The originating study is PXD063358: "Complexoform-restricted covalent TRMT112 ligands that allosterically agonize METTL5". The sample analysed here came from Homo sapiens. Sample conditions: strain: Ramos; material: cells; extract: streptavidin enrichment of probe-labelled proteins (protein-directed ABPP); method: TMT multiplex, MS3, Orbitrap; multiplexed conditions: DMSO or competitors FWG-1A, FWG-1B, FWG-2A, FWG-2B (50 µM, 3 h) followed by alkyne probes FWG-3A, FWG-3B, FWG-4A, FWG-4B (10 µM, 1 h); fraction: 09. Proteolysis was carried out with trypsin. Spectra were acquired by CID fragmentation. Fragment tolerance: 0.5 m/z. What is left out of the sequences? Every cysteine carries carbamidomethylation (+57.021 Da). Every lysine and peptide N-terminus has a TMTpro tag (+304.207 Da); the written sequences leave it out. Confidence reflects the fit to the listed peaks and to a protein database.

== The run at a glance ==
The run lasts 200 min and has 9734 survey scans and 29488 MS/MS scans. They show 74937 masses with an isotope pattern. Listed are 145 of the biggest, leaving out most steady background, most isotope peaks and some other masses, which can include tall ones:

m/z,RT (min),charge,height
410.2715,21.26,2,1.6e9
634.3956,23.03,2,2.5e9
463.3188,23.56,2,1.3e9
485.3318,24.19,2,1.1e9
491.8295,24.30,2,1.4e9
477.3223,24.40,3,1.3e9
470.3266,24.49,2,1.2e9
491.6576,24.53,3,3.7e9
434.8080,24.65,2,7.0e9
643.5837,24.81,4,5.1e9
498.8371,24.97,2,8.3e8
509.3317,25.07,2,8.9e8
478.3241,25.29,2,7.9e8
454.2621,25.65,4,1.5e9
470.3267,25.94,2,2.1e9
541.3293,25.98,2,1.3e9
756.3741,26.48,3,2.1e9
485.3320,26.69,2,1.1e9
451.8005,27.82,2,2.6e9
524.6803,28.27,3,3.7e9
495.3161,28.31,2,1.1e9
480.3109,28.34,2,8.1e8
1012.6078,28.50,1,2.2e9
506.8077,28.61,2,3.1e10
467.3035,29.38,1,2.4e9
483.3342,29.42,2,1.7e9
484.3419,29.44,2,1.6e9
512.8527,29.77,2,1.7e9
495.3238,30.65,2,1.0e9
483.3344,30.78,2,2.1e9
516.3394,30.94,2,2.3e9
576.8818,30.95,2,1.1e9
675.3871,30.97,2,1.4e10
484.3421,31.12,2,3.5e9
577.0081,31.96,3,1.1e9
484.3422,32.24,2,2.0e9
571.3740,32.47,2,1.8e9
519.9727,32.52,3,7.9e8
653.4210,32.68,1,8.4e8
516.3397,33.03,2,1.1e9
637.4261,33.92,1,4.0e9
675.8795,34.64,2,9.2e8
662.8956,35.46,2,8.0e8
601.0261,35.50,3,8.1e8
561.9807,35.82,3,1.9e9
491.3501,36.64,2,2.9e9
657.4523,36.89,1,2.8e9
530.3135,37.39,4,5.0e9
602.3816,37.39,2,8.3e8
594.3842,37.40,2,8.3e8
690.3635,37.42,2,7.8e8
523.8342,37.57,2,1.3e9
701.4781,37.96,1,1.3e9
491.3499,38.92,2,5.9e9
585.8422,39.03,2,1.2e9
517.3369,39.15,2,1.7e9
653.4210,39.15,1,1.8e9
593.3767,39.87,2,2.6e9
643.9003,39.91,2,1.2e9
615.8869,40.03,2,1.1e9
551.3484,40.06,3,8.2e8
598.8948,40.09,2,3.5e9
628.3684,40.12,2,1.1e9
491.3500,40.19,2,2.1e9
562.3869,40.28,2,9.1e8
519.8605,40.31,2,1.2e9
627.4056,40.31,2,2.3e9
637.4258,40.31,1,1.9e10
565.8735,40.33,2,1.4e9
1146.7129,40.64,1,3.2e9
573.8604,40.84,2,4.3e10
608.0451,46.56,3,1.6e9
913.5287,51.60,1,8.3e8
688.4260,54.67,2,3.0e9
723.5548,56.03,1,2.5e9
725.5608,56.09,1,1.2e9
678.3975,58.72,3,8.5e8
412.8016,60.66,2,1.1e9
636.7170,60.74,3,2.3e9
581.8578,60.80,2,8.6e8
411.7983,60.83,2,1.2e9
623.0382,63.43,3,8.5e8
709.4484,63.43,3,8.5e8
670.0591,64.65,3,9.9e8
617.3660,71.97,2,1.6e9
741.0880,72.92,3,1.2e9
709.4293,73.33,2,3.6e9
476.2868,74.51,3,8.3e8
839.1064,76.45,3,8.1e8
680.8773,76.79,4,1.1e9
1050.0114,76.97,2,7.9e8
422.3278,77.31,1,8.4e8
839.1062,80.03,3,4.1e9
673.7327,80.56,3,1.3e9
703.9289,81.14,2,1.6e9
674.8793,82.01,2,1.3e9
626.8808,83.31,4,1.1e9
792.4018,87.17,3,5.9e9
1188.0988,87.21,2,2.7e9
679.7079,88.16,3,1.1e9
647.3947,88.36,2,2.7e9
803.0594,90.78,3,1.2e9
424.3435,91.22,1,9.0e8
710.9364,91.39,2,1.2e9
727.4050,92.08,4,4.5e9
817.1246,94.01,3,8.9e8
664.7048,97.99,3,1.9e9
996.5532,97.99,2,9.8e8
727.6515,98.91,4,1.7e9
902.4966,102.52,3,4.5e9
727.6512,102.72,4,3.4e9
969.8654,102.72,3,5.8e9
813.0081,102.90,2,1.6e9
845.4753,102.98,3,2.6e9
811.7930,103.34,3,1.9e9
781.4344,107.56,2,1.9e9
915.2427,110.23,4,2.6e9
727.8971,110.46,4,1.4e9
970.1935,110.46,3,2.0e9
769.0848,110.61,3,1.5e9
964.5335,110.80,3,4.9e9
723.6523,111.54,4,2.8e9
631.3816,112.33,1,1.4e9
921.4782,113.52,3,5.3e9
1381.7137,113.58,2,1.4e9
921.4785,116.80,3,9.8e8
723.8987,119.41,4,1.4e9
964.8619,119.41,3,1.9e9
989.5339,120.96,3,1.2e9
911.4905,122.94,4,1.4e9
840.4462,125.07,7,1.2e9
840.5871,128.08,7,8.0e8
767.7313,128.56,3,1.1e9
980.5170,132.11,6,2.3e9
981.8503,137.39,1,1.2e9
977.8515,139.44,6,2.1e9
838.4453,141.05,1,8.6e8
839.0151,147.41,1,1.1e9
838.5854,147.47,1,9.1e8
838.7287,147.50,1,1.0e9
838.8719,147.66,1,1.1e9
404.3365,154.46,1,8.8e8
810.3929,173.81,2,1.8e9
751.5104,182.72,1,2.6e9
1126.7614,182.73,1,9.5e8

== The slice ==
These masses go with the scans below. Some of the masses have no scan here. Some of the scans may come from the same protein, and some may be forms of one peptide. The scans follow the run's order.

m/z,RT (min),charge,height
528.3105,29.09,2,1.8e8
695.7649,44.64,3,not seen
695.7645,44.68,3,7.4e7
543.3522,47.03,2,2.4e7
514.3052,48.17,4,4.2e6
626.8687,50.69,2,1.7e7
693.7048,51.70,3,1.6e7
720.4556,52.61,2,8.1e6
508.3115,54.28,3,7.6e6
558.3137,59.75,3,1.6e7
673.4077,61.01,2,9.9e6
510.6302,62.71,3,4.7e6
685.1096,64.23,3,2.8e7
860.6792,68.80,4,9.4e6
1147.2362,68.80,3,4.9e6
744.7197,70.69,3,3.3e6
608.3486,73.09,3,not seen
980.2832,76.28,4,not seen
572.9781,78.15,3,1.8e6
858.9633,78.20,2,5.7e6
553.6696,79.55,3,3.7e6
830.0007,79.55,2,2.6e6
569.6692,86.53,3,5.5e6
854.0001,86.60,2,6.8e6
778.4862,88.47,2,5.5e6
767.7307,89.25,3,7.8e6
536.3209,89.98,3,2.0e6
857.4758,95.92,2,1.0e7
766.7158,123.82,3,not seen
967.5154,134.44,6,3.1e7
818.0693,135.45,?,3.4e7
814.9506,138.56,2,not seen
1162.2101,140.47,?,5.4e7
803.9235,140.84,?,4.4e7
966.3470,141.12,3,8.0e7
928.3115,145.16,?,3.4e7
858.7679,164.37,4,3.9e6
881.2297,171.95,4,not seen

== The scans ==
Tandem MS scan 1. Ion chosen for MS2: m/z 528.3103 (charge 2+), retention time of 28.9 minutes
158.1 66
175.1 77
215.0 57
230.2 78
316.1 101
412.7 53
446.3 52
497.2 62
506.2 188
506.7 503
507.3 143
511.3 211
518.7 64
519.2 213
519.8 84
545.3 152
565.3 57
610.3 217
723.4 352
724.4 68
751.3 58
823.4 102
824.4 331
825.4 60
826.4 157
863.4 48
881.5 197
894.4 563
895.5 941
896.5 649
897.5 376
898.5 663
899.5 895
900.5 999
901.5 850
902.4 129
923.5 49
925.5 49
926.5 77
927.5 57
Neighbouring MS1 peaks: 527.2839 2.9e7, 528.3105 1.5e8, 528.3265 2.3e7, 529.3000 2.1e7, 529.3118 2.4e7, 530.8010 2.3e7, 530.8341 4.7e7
Peptide call: SAFLTGR
Chance of being right: 90%
Source protein: Arylsulfatase F (ARSF, P54793)
Ions assigned: b_4 at 723.4, b_5 at 824.4, b_3 at 610.3, prec-H2O 2+ at 519.2, b_6 at 881.5, y_3-NH3 at 316.1, y_1 at 175.1, b_4 M+1 at 724.4, y_1-NH3 at 158.1, b_5 M+1 at 825.4, y_4 at 446.3, b_6-H2O at 863.4

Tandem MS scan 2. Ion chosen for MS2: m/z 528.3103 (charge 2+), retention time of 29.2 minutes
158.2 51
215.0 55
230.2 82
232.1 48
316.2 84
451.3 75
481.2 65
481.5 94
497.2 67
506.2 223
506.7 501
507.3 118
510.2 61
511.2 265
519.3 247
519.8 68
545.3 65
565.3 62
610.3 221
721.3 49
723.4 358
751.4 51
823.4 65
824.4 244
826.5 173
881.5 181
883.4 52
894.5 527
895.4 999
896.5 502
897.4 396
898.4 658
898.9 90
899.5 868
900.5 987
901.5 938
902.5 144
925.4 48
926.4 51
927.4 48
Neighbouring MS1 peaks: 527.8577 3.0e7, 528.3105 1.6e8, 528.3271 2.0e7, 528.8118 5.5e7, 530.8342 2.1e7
The same precursor as scan 1 and at about the same time. Shared peaks include scan 1's b_3, b_4, b_5 and b_6.
Peptide call: SAFLTGR
Chance of being right: 90%
Source protein: Arylsulfatase F (ARSF, P54793)
Ions assigned: b_4 at 723.4, prec-H2O 2+ at 519.3, b_5 at 824.4, b_3 at 610.3, b_6 at 881.5, y_3-NH3 at 316.2, y_1-NH3 at 158.2, y_2 at 232.1

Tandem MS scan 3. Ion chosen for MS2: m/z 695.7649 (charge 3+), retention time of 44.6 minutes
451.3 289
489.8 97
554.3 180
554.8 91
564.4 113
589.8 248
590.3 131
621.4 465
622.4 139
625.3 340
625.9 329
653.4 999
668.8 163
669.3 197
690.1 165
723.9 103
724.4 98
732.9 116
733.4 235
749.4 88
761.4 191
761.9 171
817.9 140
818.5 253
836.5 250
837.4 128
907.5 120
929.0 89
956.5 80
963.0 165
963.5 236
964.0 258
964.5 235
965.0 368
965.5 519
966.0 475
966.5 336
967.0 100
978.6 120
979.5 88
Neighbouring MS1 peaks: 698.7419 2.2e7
Peptide call: KIQEAASQGLK
Chance of being right: 99%
Source protein: Raftlin (RFTN1, Q14699)
Ions assigned: y_3 at 621.4, b_6 2+ at 625.3, y_1 at 451.3, y_5 at 836.5, b_5 2+ at 589.8, b_9 2+ at 761.4, y_8 2+ or b_4 2+ at 554.3, b_7 2+ at 668.8, b_10 2+ at 817.9, y_3 M+1 at 622.4, y_5 M+1 at 837.4, y_6 at 907.5, y_7 or b_3 at 978.6, b_8 2+ at 732.9, y_2 at 564.4, y_7 2+ or b_3 2+ at 489.8, y_4 at 749.4

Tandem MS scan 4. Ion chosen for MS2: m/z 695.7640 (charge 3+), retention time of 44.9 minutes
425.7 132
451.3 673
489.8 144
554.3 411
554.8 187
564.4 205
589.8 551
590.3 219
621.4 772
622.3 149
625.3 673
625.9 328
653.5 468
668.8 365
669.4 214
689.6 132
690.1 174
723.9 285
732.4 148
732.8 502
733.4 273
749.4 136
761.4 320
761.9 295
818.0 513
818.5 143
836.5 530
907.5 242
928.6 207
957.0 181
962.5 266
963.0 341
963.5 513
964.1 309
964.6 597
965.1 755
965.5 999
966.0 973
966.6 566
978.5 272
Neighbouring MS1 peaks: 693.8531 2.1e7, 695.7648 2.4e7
The same precursor as scan 3 and at about the same time. The peaks in common include scan 3's b_9 2+, b_10 2+, y_1, y_2, y_3, y_4, y_5 and y_6.
Peptide call: KIQEAASQGLK
Chance of being right: 99%
Source protein: Raftlin (RFTN1, Q14699)
Ions assigned: y_3 at 621.4, y_1 at 451.3, b_6 2+ at 625.3, b_5 2+ at 589.8, y_5 at 836.5, b_10 2+ at 818.0, b_8 2+ at 732.8, y_8 2+ at 554.3, b_7 2+ at 668.8, b_9 2+ at 761.4, b_8-H2O 2+ at 723.9, y_7 at 978.5, y_6 at 907.5, y_2 at 564.4, y_3 M+1 at 622.3, y_4-NH3 at 732.4, y_7 2+ or b_3 2+ at 489.8, y_4 at 749.4, b_2 2+ at 425.7

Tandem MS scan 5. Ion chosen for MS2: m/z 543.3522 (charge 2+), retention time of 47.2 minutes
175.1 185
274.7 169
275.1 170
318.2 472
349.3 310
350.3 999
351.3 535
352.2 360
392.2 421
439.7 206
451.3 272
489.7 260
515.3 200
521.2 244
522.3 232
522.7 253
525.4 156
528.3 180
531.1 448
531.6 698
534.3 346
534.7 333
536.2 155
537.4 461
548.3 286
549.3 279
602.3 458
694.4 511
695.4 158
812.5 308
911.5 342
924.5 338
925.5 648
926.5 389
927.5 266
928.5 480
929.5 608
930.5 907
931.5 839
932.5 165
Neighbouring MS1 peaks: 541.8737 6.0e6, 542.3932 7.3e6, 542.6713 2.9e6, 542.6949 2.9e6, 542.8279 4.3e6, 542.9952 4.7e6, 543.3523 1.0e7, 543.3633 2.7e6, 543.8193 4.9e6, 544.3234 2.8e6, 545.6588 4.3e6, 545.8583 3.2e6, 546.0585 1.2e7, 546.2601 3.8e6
Peptide call: SPLPIVR
Chance of being right: 98%
Source protein: Condensin complex subunit 1 (NCAPD2, Q15021)
Ions assigned: y_6 at 694.4, b_3 at 602.3, b_1 at 392.2, prec-H2O 2+ at 534.3, b_6 at 911.5, b_5 at 812.5, y_1 at 175.1, y_6 M+1 at 695.4

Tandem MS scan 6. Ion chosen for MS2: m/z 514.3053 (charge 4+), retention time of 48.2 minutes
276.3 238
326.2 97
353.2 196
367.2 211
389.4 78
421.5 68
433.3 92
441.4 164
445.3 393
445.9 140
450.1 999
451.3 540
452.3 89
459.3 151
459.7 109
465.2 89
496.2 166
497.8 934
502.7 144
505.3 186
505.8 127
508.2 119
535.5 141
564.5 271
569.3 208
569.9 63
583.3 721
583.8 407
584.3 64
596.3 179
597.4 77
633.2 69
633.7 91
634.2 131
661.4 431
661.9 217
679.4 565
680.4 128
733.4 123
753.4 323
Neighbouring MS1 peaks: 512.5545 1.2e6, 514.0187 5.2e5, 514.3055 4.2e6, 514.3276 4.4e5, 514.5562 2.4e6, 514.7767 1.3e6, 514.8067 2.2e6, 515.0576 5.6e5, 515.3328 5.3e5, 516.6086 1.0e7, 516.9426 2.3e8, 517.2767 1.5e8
Peptide call: QYHPVVHPLDLK
Chance of being right: 99%
Source protein: Kinetochore-associated protein NSL1 homolog (NSL1, Q96IY1)
Ions assigned: b_10 3+ at 497.8, b_7 2+ at 583.3, y_3 at 679.4, y_9 2+ at 661.4, y_5 2+ at 445.3, y_2 at 564.5, b_3 2+ at 367.2, b_2 at 596.3, b_11 3+ or y_11-H2O 3+ at 535.5, y_3 M+1 at 680.4, b_3 at 733.4, b_1 at 433.3, b_5 2+ at 465.2, b_7 3+ at 389.4, b_2 M+1 at 597.4

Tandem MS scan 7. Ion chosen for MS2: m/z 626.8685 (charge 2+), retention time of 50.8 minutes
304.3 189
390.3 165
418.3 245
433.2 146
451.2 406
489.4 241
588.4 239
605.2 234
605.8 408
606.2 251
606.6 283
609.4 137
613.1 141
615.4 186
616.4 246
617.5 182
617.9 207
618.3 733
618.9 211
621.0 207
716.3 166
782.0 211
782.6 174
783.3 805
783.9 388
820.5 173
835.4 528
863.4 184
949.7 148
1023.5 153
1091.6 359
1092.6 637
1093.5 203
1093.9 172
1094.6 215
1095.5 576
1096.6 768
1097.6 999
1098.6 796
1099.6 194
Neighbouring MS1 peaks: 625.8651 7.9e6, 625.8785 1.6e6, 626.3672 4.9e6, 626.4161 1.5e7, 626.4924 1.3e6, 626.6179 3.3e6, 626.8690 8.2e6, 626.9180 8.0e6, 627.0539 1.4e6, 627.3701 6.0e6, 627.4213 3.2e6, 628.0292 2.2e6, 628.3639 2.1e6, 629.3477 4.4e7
Peptide call: LAVQFTNR
Chance of being right: 95%
Source protein: FAST kinase domain-containing protein 5, mitochondrial (FASTKD5, Q7L8L6)
Ions assigned: prec-H2O 2+ at 618.3, y_7 at 835.4, b_1 at 418.3, b_2 at 489.4, b_3 at 588.4, b_5 at 863.4, b_4 at 716.3, y_3 or a_1 at 390.3

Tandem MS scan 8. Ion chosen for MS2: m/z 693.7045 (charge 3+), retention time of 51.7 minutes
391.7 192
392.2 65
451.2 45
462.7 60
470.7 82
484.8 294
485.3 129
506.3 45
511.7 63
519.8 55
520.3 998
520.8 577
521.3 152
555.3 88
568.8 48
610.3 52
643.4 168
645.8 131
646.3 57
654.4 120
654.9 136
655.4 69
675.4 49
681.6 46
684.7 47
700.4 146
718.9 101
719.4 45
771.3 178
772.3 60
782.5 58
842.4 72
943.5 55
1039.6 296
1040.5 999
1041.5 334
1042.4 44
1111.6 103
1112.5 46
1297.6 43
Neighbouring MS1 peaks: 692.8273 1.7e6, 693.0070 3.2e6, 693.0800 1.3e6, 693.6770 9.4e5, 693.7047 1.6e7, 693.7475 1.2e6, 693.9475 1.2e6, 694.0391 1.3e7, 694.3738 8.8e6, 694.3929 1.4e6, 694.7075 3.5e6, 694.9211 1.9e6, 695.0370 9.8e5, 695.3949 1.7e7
Peptide call: LHVQWAPTAAGPGGGAER
Chance of being right: 99%
Source protein: Peroxisomal leader peptide-processing protease (TYSND1, Q2T9J0)
Ions assigned: y_12 at 1040.5, b_6 2+ at 520.3, y_12 2+ at 520.8, y_12 M+1 at 1041.5, b_6 at 1039.6, b_5 2+ at 484.8, b_4 2+ at 391.7, y_9 at 771.3, y_7 at 643.4, y_8 at 700.4, b_9 2+ at 654.9, b_9-H2O 2+ at 645.8, b_3 at 654.4, y_13 at 1111.6, b_11 2+ at 718.9, b_2 at 555.3, y_10 at 842.4, y_12-H2O 2+ at 511.7, y_9 M+1 at 772.3, b_4 at 782.5, y_11 at 943.5, b_7 2+ at 568.8, b_10-H2O 2+ at 681.6, y_13 M+1 at 1112.5, y_14 at 1297.6

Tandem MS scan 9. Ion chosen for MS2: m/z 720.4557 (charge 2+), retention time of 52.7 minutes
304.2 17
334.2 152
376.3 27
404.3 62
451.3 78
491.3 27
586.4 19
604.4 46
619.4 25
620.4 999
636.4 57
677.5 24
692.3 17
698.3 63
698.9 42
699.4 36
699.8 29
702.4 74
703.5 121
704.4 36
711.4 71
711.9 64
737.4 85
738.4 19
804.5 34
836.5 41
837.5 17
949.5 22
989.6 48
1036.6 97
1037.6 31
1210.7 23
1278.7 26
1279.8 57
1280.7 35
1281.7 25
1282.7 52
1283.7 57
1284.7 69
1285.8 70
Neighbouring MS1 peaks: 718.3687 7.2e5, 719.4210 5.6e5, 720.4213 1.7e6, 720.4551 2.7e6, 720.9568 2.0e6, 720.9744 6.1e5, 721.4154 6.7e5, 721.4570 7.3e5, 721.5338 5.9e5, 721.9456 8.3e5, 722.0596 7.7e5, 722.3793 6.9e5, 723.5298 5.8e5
Peptide call: VSLVTGQK
Chance of being right: 99%
Source protein: ATP-dependent RNA helicase DDX51 (DDX51, Q8N8A6)
Ions assigned: b_4 at 703.5, y_7 at 1036.6, y_4 at 737.4, y_1 at 451.3, prec-H2O 2+ at 711.4, b_1 at 404.3, y_3 at 636.4, b_7 at 989.6, b_3 at 604.4, y_5 at 836.5, b_4 M+1 at 704.4, b_5 at 804.5, y_7 M+1 at 1037.6, b_2 at 491.3, a_1 at 376.3, y_3-NH3 at 619.4, y_6 at 949.5, b_3-H2O at 586.4, y_4 M+1 at 738.4, y_5 M+1 at 837.5

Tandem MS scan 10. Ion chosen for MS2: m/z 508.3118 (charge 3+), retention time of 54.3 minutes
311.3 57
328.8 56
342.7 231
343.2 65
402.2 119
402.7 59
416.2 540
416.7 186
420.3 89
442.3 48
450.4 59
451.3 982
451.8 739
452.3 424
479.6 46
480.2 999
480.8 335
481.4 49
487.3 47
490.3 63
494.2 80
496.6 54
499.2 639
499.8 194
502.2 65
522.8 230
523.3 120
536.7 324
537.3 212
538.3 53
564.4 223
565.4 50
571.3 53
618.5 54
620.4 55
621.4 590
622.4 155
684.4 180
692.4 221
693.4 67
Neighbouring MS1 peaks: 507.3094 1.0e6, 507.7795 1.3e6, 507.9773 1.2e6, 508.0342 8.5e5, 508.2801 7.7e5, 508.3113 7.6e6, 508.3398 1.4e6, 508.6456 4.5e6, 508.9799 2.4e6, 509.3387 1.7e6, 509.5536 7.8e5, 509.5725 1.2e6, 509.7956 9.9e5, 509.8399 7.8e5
Peptide call: HELFAGIK
Chance of being right: 99%
Source protein: Phenylalanine--tRNA ligase, mitochondrial (FARS2, O95363)
Ions assigned: b_6 2+ at 480.2, y_1 at 451.3, b_5 2+ at 451.8, y_3 at 621.4, b_4 2+ at 416.2, b_7 2+ at 536.7, b_3 2+ at 342.7, y_2 at 564.4, y_4 at 692.4, b_3 at 684.4, y_3 M+1 at 622.4, y_5 2+ at 420.3, y_4 M+1 at 693.4, y_3 2+ at 311.3, b_2 at 571.3, y_2 M+1 at 565.4, b_1 at 442.3

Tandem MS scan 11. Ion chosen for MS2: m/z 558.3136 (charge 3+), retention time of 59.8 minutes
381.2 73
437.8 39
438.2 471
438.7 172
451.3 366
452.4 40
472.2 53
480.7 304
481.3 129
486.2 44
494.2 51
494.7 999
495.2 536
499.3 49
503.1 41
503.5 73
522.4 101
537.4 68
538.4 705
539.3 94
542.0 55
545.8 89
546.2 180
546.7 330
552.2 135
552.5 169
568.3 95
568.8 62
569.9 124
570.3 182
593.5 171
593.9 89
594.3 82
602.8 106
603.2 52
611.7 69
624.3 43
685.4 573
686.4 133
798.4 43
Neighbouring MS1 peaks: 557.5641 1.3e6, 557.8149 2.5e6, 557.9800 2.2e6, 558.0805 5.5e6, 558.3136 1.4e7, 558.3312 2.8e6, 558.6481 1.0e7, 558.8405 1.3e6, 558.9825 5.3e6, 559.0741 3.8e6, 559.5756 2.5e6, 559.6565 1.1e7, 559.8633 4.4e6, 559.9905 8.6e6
Peptide call: GHFDNLFSK
Chance of being right: 99%
Source protein: Protein MIS12 homolog (MIS12, Q9H081)
Ions assigned: b_6 2+ at 494.7, y_2 at 538.4, y_3 at 685.4, y_1 at 451.3, b_5 2+ at 438.7, prec-H2O 3+ at 552.5, y_3 M+1 at 686.4, b_2-H2O at 481.3, b_8-H2O 2+ at 602.8, b_7 2+ at 568.3, y_2 M+1 at 539.3, b_4 2+ at 381.2, b_8 2+ at 611.7, b_2 at 499.3, y_4 at 798.4, y_1 M+1 at 452.4

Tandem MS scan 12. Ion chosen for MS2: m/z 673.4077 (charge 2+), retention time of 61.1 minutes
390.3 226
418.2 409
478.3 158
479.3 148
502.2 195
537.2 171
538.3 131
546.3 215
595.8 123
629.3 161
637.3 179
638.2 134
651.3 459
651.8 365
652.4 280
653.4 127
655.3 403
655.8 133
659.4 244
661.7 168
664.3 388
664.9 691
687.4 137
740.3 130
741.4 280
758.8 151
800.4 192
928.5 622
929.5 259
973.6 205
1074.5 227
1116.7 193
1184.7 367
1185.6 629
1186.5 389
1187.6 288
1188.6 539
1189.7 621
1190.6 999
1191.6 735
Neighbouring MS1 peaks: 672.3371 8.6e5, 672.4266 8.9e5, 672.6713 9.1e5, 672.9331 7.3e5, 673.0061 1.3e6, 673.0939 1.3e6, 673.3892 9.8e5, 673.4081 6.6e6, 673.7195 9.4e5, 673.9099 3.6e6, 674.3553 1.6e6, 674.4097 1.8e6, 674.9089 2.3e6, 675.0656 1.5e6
Peptide call: IQLSINTPR
Chance of being right: 99%
Source protein: Fanconi anemia group A protein (FANCA, O15360)
Ions assigned: y_8 at 928.5, b_1 at 418.2, prec-H2O 2+ at 664.3, y_8 M+1 at 929.5, b_3 at 659.4, b_7 at 1074.5, a_1 at 390.3, b_2 at 546.3, b_6 at 973.6, y_7 at 800.4, y_6 at 687.4

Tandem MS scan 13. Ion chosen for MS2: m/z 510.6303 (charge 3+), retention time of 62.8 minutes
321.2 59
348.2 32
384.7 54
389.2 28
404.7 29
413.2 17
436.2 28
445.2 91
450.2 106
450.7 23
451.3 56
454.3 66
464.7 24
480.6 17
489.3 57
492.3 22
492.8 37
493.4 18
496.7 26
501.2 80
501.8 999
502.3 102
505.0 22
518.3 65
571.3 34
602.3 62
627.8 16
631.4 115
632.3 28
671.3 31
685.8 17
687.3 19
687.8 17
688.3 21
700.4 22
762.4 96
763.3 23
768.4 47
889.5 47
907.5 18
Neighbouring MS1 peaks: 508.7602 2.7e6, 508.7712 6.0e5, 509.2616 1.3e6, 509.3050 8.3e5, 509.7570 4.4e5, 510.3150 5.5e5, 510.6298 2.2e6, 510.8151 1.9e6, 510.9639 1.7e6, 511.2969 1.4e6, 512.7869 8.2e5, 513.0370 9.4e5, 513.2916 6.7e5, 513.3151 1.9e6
Peptide call: LALCHLELTR
Chance of being right: 99%
Source protein: F-BAR domain only protein 1 (FCHO1, O14526)
Ions assigned: y_5 at 631.4, b_5 2+ at 450.2, b_4 at 762.4, y_4-NH3 at 501.2, y_4 at 518.3, b_3 at 602.3, b_2 at 489.3, y_6 2+ at 384.7, y_6 at 768.4, b_7 2+ at 571.3, y_5 M+1 at 632.3, y_3 at 389.2, y_7 2+ at 464.7, b_4 M+1 at 763.3

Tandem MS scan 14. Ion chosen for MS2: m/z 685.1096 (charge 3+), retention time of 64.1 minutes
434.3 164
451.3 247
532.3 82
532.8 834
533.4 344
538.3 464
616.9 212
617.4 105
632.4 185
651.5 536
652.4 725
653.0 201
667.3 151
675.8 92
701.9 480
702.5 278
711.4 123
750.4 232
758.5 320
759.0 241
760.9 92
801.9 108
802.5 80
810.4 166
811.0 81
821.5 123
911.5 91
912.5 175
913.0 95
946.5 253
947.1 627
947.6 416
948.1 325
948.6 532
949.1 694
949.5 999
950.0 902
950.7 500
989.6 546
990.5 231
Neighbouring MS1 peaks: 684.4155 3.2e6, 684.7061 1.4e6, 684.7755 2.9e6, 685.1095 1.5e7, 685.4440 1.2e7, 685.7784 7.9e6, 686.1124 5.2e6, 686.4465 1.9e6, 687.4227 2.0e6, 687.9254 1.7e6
Peptide call: EVVKPAAVLSK
Chance of being right: 99%
Source protein: Selenocysteine insertion sequence-binding protein 2 (SECISBP2, Q96T21)
Ions assigned: b_4 2+ at 532.8, b_7 2+ at 652.4, y_7 at 989.6, y_3 at 651.5, b_8 2+ at 701.9, y_2 at 538.3, b_2 at 533.4, b_9 2+ at 758.5, y_1 at 451.3, y_4 at 750.4, y_7 M+1 at 990.5, b_6 2+ at 616.9, b_3 at 632.4, y_10 2+ at 810.4, b_1 at 434.3, y_5 at 821.5, y_8 2+ at 711.4, y_9 2+ at 760.9, b_10 2+ at 802.5

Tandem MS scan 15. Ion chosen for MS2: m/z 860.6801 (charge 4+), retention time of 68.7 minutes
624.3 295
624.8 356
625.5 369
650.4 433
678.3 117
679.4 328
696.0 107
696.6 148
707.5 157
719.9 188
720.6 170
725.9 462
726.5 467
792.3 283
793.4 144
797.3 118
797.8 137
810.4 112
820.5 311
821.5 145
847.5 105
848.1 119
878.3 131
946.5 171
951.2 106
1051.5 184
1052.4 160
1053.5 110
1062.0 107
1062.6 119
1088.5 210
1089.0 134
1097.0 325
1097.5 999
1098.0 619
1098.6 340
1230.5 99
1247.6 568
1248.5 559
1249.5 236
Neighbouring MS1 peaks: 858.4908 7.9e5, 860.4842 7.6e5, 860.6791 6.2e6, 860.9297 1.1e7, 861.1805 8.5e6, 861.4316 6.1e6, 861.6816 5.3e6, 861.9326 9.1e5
Peptide call: FVGVIPQYHSSVNSAGSSAPVSTANSTEDAR
Chance of being right: 90%
Source protein: Raftlin (RFTN1, Q14699)
Ions assigned: b_19 2+ at 1097.5, y_12 at 1247.6, y_12 M+1 at 1248.5, b_5 at 820.5, y_12 2+ at 624.3, y_7 at 792.3, y_10 at 1051.5, b_15 2+ or y_9-H2O at 946.5, b_4 at 707.5, b_5 M+1 at 821.5, y_7 M+1 at 793.4, y_6 at 678.3, b_18 2+ at 1062.0, y_12-NH3 at 1230.5

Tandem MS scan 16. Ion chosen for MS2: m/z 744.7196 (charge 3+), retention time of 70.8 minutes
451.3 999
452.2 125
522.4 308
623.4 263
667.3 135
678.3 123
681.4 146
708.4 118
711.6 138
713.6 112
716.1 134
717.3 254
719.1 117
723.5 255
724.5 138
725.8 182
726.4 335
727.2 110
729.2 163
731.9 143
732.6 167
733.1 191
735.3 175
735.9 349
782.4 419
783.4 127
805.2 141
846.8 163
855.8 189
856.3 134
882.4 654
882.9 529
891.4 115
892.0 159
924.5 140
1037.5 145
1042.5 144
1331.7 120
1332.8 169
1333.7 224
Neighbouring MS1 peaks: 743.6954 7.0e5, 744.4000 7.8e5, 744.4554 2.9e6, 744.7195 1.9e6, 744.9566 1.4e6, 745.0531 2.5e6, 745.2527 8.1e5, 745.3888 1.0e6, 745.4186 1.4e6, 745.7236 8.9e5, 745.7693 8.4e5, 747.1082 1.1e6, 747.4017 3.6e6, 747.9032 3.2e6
Peptide call: ASFATPYGYAM[+15.9949]ETAK
Chance of being right: 99%
Source protein: Probable bifunctional dTTP/UTP pyrophosphatase/methyltransferase protein (ASMTL, O95671)
Ions assigned: y_1 at 451.3, b_14-H2O 2+ at 882.4, b_5 at 782.4, y_2 at 522.4, y_3 at 623.4, b_10 at 1333.7, b_13 2+ at 855.8, y_10 2+ at 725.8, b_4 at 681.4, b_7 at 1042.5, b_11-H2O 2+ at 731.9, b_12 2+ at 805.2, b_10 2+ at 667.3, b_5 M+1 at 783.4, y_1 M+1 at 452.2, b_14 2+ at 891.4

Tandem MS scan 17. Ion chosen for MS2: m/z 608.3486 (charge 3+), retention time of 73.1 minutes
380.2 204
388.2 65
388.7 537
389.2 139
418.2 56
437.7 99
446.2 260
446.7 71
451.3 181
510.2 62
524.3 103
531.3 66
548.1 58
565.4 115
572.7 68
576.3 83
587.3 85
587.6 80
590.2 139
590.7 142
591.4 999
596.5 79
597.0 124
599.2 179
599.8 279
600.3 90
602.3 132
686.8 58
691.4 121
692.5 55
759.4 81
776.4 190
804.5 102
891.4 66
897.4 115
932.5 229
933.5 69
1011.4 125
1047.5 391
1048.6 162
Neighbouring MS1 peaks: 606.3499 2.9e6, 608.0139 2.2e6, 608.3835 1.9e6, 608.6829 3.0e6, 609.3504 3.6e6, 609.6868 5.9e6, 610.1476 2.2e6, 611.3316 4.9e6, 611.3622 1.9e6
Peptide call: LLCLQDPNNK
Chance of being right: 99%
Source protein: Lysine-specific demethylase 3A (KDM3A, Q9Y4C1)
Ions assigned: y_4 2+ at 388.7, b_6 at 1047.5, y_5 2+ at 446.2, b_5 at 932.5, y_4 at 776.4, y_1 at 451.3, b_6 M+1 at 1048.6, prec-H2O 3+ at 602.3, b_3 at 691.4, y_2 at 565.4, b_6 2+ at 524.3, b_4 at 804.5, y_4-NH3 at 759.4, b_5 M+1 at 933.5, b_7 2+ at 572.7, y_5 at 891.4, b_2 at 531.3, y_6 2+ at 510.2, b_9 2+ at 686.8, b_1 at 418.2, b_3 M+1 at 692.5

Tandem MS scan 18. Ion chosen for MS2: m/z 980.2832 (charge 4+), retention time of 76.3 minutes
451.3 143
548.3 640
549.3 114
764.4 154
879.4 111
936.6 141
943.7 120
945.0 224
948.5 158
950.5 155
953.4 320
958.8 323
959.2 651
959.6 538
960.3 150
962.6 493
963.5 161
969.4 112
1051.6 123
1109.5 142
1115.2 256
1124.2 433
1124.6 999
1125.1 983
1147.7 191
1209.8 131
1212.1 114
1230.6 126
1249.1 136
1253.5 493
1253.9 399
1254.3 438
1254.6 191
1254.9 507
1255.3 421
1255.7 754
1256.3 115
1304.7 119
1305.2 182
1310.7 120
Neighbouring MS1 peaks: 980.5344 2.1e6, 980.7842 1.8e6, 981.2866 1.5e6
Peptide call: SSPTSPTSCTPPPRPPVLEEWTSAAKPK
Chance of being right: 90%
Source protein: RAS guanyl-releasing protein 2 (RASGRP2, Q7LDG7)
Ions assigned: b_26 3+ at 1124.6, y_2 at 548.3, b_7 at 962.6, y_25 3+ at 1115.2, b_7 M+1 at 963.5, b_5 at 764.4, y_1 at 451.3, y_6 at 1209.8, y_4 at 1051.6, b_10 at 1310.7, b_21 2+ or y_18 2+ at 1304.7, y_2 M+1 at 549.3, b_20 2+ at 1212.1, b_14 2+ at 879.4

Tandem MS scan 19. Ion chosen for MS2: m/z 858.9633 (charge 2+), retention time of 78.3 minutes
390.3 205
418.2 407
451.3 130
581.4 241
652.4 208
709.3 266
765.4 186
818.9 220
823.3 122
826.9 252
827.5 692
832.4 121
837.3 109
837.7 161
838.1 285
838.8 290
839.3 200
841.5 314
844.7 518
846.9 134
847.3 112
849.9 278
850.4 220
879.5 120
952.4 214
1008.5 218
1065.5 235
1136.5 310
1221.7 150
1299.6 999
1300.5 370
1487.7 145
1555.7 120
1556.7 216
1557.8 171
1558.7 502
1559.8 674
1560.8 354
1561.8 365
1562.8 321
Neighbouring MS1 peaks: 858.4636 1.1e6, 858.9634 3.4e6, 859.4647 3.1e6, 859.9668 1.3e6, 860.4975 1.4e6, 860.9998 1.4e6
Peptide call: IYALNENVSSFR
Chance of being right: 99%
Source protein: UV radiation resistance-associated gene protein (UVRAG, Q9P2Y5)
Ions assigned: y_11 at 1299.6, b_1 at 418.2, y_11 M+1 at 1300.5, y_10 at 1136.5, prec-H2O 2+ at 849.9, y_6 at 709.3, b_2 at 581.4, y_9 at 1065.5, b_6 at 1008.5, y_8 at 952.4, b_3 at 652.4, a_1 at 390.3, b_4 at 765.4, b_8 at 1221.7, b_5 at 879.5

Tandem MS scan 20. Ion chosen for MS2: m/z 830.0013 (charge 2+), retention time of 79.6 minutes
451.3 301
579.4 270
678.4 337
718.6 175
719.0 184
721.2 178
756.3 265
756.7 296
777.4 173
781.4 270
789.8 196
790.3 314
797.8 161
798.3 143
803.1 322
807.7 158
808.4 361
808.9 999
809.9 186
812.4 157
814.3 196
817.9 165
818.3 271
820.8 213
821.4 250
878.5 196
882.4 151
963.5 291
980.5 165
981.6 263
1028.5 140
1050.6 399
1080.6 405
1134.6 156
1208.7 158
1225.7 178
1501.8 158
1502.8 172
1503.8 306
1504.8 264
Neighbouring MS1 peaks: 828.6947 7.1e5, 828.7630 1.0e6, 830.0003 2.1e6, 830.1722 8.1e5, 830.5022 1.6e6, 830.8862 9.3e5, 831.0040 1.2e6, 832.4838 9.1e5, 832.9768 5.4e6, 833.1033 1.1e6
Peptide call: EFSITVVQK
Chance of being right: 99%
Source protein: Fc receptor-like A (FCRLA, Q7L513)
Ions assigned: b_7 at 1080.6, y_3 at 678.4, y_1 at 451.3, b_6-H2O at 963.5, y_2 at 579.4, b_4 at 781.4, b_6 at 981.6, prec-H2O 2+ at 820.8, y_5 at 878.5, y_8 at 1225.7, y_4 at 777.4, b_8 at 1208.7, b_5 at 882.4

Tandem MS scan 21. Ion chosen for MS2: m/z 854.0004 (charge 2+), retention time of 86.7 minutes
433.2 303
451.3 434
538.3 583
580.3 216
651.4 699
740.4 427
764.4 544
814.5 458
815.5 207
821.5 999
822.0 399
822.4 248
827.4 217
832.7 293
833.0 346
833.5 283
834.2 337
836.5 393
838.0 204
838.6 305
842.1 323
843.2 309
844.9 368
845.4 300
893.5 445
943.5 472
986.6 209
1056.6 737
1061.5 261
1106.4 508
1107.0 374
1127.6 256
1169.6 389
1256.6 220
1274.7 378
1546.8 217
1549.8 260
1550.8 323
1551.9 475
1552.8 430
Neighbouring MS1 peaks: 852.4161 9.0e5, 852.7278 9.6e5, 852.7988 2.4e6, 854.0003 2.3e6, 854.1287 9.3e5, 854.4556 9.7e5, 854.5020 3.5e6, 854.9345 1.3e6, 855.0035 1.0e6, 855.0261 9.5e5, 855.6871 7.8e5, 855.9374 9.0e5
Peptide call: QFAIEYISK
Chance of being right: 99%
Source protein: Ligand-dependent nuclear receptor corepressor-like protein (LCORL, Q8N3X6)
Ions assigned: y_6 at 1056.6, y_3 or b_3 at 651.4, y_2 at 538.3, b_4 at 764.4, y_5 at 943.5, y_4 at 814.5, b_5 at 893.5, y_1 at 451.3, b_7 at 1169.6, y_8 at 1274.7, prec-H2O 2+ at 844.9, b_1 at 433.2, y_7 at 1127.6, b_8 at 1256.6, b_2 at 580.3, y_4 M+1 at 815.5

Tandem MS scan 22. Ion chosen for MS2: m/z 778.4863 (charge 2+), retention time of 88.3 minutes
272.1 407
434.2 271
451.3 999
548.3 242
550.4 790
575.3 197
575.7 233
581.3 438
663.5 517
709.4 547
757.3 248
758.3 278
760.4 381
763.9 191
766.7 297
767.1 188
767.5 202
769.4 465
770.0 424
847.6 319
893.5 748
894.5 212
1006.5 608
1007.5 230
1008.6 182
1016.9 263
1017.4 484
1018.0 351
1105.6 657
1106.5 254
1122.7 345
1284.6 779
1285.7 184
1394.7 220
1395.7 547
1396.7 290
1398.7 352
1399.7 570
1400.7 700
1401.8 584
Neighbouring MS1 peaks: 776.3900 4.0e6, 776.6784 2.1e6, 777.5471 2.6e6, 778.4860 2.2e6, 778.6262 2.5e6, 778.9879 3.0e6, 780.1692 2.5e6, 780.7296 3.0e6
Peptide call: EFQALIVK
Chance of being right: 99%
Source protein: Lysine-specific demethylase 3A (KDM3A, Q9Y4C1)
Ions assigned: y_1 at 451.3, y_2 at 550.4, b_5 at 893.5, b_7 at 1105.6, b_6 at 1006.5, b_3 at 709.4, y_3 at 663.5, prec-H2O 2+ at 769.4, b_2 at 581.3, y_7 at 1122.7, y_5 at 847.6, b_1 at 434.2, b_7 M+1 at 1106.5, b_6 M+1 at 1007.5, b_5 M+1 at 894.5

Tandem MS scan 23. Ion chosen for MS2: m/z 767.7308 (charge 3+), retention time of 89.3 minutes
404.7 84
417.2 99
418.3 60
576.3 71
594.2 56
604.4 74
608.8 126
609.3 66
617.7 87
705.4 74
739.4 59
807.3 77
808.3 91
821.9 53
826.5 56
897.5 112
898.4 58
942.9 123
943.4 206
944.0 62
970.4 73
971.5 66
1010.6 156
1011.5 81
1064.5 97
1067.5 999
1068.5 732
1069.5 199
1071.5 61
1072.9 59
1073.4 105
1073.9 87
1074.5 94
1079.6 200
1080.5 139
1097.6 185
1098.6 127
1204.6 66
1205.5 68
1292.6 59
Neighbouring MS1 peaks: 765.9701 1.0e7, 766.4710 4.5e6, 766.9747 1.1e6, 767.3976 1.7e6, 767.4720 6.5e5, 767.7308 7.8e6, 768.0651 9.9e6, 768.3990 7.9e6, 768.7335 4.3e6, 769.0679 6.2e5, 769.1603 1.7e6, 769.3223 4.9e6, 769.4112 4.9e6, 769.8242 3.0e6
Peptide call: ISAYSALSHPYFQDLER
Chance of being right: 99%
Source protein: Cyclin-dependent kinase 6 (CDK6, Q00534)
Ions assigned: y_8 at 1067.5, y_8 M+1 at 1068.5, b_14 2+ at 943.4, b_8-H2O at 1079.6, b_8 at 1097.6, b_7 at 1010.6, b_8-H2O M+1 at 1080.5, b_8 M+1 at 1098.6, b_9-H2O 2+ at 608.8, b_6 at 897.5, y_3 at 417.2, b_16 2+ at 1064.5, b_5-H2O at 808.3, b_9 2+ at 617.7, y_6 2+ or b_5-H2O 2+ at 404.7, b_7 M+1 at 1011.5, y_6 at 807.3, y_7 at 970.4, b_3 at 576.3, y_9 at 1204.6, b_4 at 739.4, b_6 M+1 at 898.4, b_5 at 826.5, b_12 2+ at 821.9

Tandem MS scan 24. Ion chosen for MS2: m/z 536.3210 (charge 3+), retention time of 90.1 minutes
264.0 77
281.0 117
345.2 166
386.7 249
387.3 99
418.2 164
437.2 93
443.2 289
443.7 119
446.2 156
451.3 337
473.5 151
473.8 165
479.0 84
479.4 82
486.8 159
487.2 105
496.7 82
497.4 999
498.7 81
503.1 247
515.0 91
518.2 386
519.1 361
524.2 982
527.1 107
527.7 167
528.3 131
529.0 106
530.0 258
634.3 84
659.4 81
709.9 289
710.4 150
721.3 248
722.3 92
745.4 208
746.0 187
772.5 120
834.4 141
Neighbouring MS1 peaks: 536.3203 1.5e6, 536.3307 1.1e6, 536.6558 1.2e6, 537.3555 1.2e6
Peptide call: IQLLISTDATAR picked at isotope +1
Chance of being right: 85%
Source protein: ATP-dependent RNA helicase DDX51 (DDX51, Q8N8A6)
Ions assigned: a_2 at 518.2, y_7 at 721.3, b_6 2+ at 486.8, y_8 at 834.4, b_2-H2O or b_7-H2O 2+ at 528.3, b_4 at 772.5, y_7 M+1 at 722.3, y_6 at 634.3, b_3 at 659.4

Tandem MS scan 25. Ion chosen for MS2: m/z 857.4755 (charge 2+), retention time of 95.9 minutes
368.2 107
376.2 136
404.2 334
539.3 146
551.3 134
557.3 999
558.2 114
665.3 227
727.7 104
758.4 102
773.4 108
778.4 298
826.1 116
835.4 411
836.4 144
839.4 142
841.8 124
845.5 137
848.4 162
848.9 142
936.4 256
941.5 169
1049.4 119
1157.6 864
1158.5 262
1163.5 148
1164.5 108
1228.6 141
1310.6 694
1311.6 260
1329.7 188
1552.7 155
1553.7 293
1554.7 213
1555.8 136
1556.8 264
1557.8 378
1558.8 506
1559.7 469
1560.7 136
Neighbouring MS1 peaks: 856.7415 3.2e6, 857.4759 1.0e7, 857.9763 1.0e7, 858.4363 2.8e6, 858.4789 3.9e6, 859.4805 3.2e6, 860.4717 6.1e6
Peptide call: VFNIYTDATPLR
Chance of being right: 99%
Source protein: ATP-dependent RNA helicase DDX51 (DDX51, Q8N8A6)
Ions assigned: y_5 at 557.3, b_7 at 1157.6, y_11 at 1310.6, b_1 at 404.2, b_4 at 778.4, b_7 M+1 at 1158.5, y_8 at 936.4, b_3 at 665.3, b_9 at 1329.7, b_5 at 941.5, prec-H2O 2+ at 848.4, y_10 at 1163.5, y_5-H2O at 539.3, b_8 at 1228.6, a_1 at 376.2, b_2 at 551.3, y_9 at 1049.4, y_5 M+1 at 558.2, y_7 at 773.4, y_10 M+1 at 1164.5, y_3-NH3 at 368.2

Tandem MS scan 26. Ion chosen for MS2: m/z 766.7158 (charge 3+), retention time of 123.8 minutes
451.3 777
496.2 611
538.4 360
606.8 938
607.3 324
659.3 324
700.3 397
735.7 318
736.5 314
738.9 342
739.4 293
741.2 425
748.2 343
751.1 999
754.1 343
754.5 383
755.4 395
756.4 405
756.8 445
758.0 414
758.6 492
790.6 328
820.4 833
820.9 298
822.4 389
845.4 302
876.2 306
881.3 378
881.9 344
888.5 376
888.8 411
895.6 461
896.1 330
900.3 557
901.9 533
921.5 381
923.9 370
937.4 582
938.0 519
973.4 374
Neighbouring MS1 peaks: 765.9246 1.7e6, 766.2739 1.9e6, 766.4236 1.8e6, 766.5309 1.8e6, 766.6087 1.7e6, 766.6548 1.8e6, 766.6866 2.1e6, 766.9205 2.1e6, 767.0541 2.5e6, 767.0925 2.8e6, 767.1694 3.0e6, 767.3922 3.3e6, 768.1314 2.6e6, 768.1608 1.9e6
Peptide call: QEM[+15.9949]LVQYLQDAYSFSR
Chance of being right: 90%
Source protein: Condensin complex subunit 1 (NCAPD2, Q15021)
Ions assigned: b_11 2+ at 820.4, y_4 at 496.2, b_12 2+ at 901.9, b_4 at 822.4, b_5 at 921.5, y_8 at 973.4, y_12 2+ at 738.9, y_5 at 659.3, y_7 at 845.4

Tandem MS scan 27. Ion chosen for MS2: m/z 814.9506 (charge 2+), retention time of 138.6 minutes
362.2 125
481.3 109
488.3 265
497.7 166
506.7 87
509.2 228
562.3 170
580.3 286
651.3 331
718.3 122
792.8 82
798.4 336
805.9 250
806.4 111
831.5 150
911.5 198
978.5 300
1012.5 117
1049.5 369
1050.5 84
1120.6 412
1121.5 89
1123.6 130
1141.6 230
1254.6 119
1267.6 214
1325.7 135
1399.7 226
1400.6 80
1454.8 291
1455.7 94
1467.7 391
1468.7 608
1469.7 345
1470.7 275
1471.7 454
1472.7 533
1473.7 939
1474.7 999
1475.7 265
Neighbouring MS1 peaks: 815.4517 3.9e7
Peptide call: GFAAFLTELAER
Chance of being right: 99%
Source protein: Condensin complex subunit 1 (NCAPD2, Q15021)
Ions assigned: y_10 at 1120.6, y_9 at 1049.5, b_5 at 798.4, b_4 at 651.3, y_8 at 978.5, b_11 at 1454.8, b_3 at 580.3, y_4 at 488.3, prec-H2O 2+ at 805.9, b_8 at 1141.6, b_2 at 509.2, y_11 at 1267.6, b_6 at 911.5, b_3-H2O at 562.3, y_7 at 831.5, b_10 at 1325.7, b_8-H2O at 1123.6, b_1 at 362.2, y_6 at 718.3, b_9 at 1254.6, b_7 at 1012.5, a_2 at 481.3, b_11 M+1 at 1455.7, y_10 M+1 at 1121.5, y_9 M+1 at 1050.5

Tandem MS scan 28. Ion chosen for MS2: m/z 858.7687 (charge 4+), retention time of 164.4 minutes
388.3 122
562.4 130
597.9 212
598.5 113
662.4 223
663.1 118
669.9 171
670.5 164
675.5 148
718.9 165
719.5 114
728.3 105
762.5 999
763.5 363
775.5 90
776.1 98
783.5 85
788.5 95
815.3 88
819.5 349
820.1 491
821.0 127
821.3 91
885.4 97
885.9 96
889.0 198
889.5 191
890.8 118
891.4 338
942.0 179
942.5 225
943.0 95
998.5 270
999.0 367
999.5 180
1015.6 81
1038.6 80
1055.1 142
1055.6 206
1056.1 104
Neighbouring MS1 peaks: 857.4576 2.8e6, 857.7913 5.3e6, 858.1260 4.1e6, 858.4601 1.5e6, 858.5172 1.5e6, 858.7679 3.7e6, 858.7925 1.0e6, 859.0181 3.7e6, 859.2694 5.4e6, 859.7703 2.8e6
Peptide call: APDVVIGADTIVTVGGLILEKPVDK
Chance of being right: 90%
Source protein: Probable bifunctional dTTP/UTP pyrophosphatase/methyltransferase protein (ASMTL, O95671)
Ions assigned: y_4 at 762.5, b_18 2+ at 999.0, y_4 M+1 at 763.5, b_14-H2O 2+ at 819.5, y_6 2+ at 662.4, y_5 2+ at 597.9, y_11 2+ at 889.0, b_17 2+ at 942.0, b_19 2+ at 1055.1, b_12 2+ at 728.3, b_16 2+ at 885.4, y_8 2+ at 775.5, y_14 2+ at 1038.6

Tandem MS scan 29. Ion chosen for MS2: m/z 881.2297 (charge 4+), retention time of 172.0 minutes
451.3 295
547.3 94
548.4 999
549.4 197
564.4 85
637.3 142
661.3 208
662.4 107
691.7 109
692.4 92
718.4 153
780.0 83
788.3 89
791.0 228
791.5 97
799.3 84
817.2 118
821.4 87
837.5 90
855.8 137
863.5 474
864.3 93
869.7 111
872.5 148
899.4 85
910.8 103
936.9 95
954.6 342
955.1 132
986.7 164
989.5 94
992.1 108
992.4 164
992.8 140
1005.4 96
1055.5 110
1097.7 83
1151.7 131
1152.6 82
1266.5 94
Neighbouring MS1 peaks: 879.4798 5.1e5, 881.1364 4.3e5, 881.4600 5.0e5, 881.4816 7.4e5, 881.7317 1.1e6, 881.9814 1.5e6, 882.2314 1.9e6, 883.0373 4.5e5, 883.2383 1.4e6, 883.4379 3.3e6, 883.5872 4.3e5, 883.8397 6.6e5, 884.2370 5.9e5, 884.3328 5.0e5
Peptide call: VLTYSDLANTAQQSETFQFLADILPK
Chance of being right: 60%
Source protein: Chromatin accessibility complex protein 1 (CHRAC1, Q9NRG0), if the peptide is right
Ions assigned: y_2 at 548.4, y_12 2+ at 863.5, b_15-H2O 2+ at 954.6, y_1 at 451.3, y_3 at 661.3, y_2 M+1 at 549.4, y_5-NH3 at 872.5, b_13 2+ at 855.8, b_18 2+ at 1151.7, y_3 M+1 at 662.4, b_14 2+ at 899.4

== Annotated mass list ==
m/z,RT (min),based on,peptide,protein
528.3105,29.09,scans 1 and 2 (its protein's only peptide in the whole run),SAFLTGR,ARSF (rests on one peptide)
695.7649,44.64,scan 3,KIQEAASQGLK,RFTN1
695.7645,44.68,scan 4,KIQEAASQGLK,RFTN1
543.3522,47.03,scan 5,SPLPIVR,NCAPD2
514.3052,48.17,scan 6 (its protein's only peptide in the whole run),QYHPVVHPLDLK,NSL1 (rests on one peptide)
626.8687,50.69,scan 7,LAVQFTNR,FASTKD5
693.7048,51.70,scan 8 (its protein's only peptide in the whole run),LHVQWAPTAAGPGGGAER,TYSND1 (rests on one peptide)
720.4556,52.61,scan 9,VSLVTGQK,DDX51
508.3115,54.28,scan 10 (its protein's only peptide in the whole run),HELFAGIK,FARS2 (rests on one peptide)
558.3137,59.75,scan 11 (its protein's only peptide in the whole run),GHFDNLFSK,MIS12 (rests on one peptide)
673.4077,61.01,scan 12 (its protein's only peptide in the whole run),IQLSINTPR,FANCA (rests on one peptide)
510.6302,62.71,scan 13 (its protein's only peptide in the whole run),LALCHLELTR,FCHO1 (rests on one peptide)
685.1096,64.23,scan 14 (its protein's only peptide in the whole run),EVVKPAAVLSK,SECISBP2 (rests on one peptide)
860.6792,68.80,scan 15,FVGVIPQYHSSVNSAGSSAPVSTANSTEDAR,RFTN1
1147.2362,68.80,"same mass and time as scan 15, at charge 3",FVGVIPQYHSSVNSAGSSAPVSTANSTEDAR,RFTN1
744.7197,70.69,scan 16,ASFATPYGYAM[+15.9949]ETAK,ASMTL
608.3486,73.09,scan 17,LLCLQDPNNK,KDM3A
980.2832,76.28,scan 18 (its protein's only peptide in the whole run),SSPTSPTSCTPPPRPPVLEEWTSAAKPK,RASGRP2 (rests on one peptide)
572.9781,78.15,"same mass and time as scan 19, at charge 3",IYALNENVSSFR,UVRAG
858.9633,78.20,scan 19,IYALNENVSSFR,UVRAG
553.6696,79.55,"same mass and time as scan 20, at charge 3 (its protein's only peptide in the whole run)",EFSITVVQK,FCRLA (rests on one peptide)
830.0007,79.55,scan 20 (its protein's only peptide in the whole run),EFSITVVQK,FCRLA (rests on one peptide)
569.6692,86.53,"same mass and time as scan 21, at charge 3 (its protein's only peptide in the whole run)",QFAIEYISK,LCORL (rests on one peptide)
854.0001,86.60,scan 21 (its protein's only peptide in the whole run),QFAIEYISK,LCORL (rests on one peptide)
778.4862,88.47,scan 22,EFQALIVK,KDM3A
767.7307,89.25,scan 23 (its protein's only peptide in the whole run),ISAYSALSHPYFQDLER,CDK6 (rests on one peptide)
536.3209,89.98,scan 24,IQLLISTDATAR picked at isotope +1,DDX51
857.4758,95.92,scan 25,VFNIYTDATPLR,DDX51
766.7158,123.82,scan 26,QEM[+15.9949]LVQYLQDAYSFSR,NCAPD2
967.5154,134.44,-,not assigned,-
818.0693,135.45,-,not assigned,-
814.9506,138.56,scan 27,GFAAFLTELAER,NCAPD2
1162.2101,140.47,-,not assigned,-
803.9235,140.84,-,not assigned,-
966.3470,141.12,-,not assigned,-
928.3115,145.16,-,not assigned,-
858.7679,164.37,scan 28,APDVVIGADTIVTVGGLILEKPVDK,ASMTL
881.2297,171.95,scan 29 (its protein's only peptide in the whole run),VLTYSDLANTAQQSETFQFLADILPK (uncertain),"CHRAC1, if the peptide is right (rests on one peptide)"

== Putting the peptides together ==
- Scans 3, 4 and 15: 2 peptides of Raftlin (RFTN1, Q14699). These scans cover residues 147-188 of its 578 residues.
- Scans 5, 26 and 27: 3 peptides of Condensin complex subunit 1 (NCAPD2, Q15021). These scans cover residues 299-310, 617-632 and 1066-1072 of its 1401 residues.
- Scans 9, 24 and 25: 3 peptides of ATP-dependent RNA helicase DDX51 (DDX51, Q8N8A6). These scans cover residues 300-319 and 556-567 of its 666 residues.
- Scans 16 and 28: 2 peptides of Probable bifunctional dTTP/UTP pyrophosphatase/methyltransferase protein (ASMTL, O95671). These scans cover residues 49-63 and 80-104 of its 621 residues.
- Scans 17 and 22: 2 peptides of Lysine-specific demethylase 3A (KDM3A, Q9Y4C1). These scans cover residues 169-176 and 951-960 of its 1321 residues.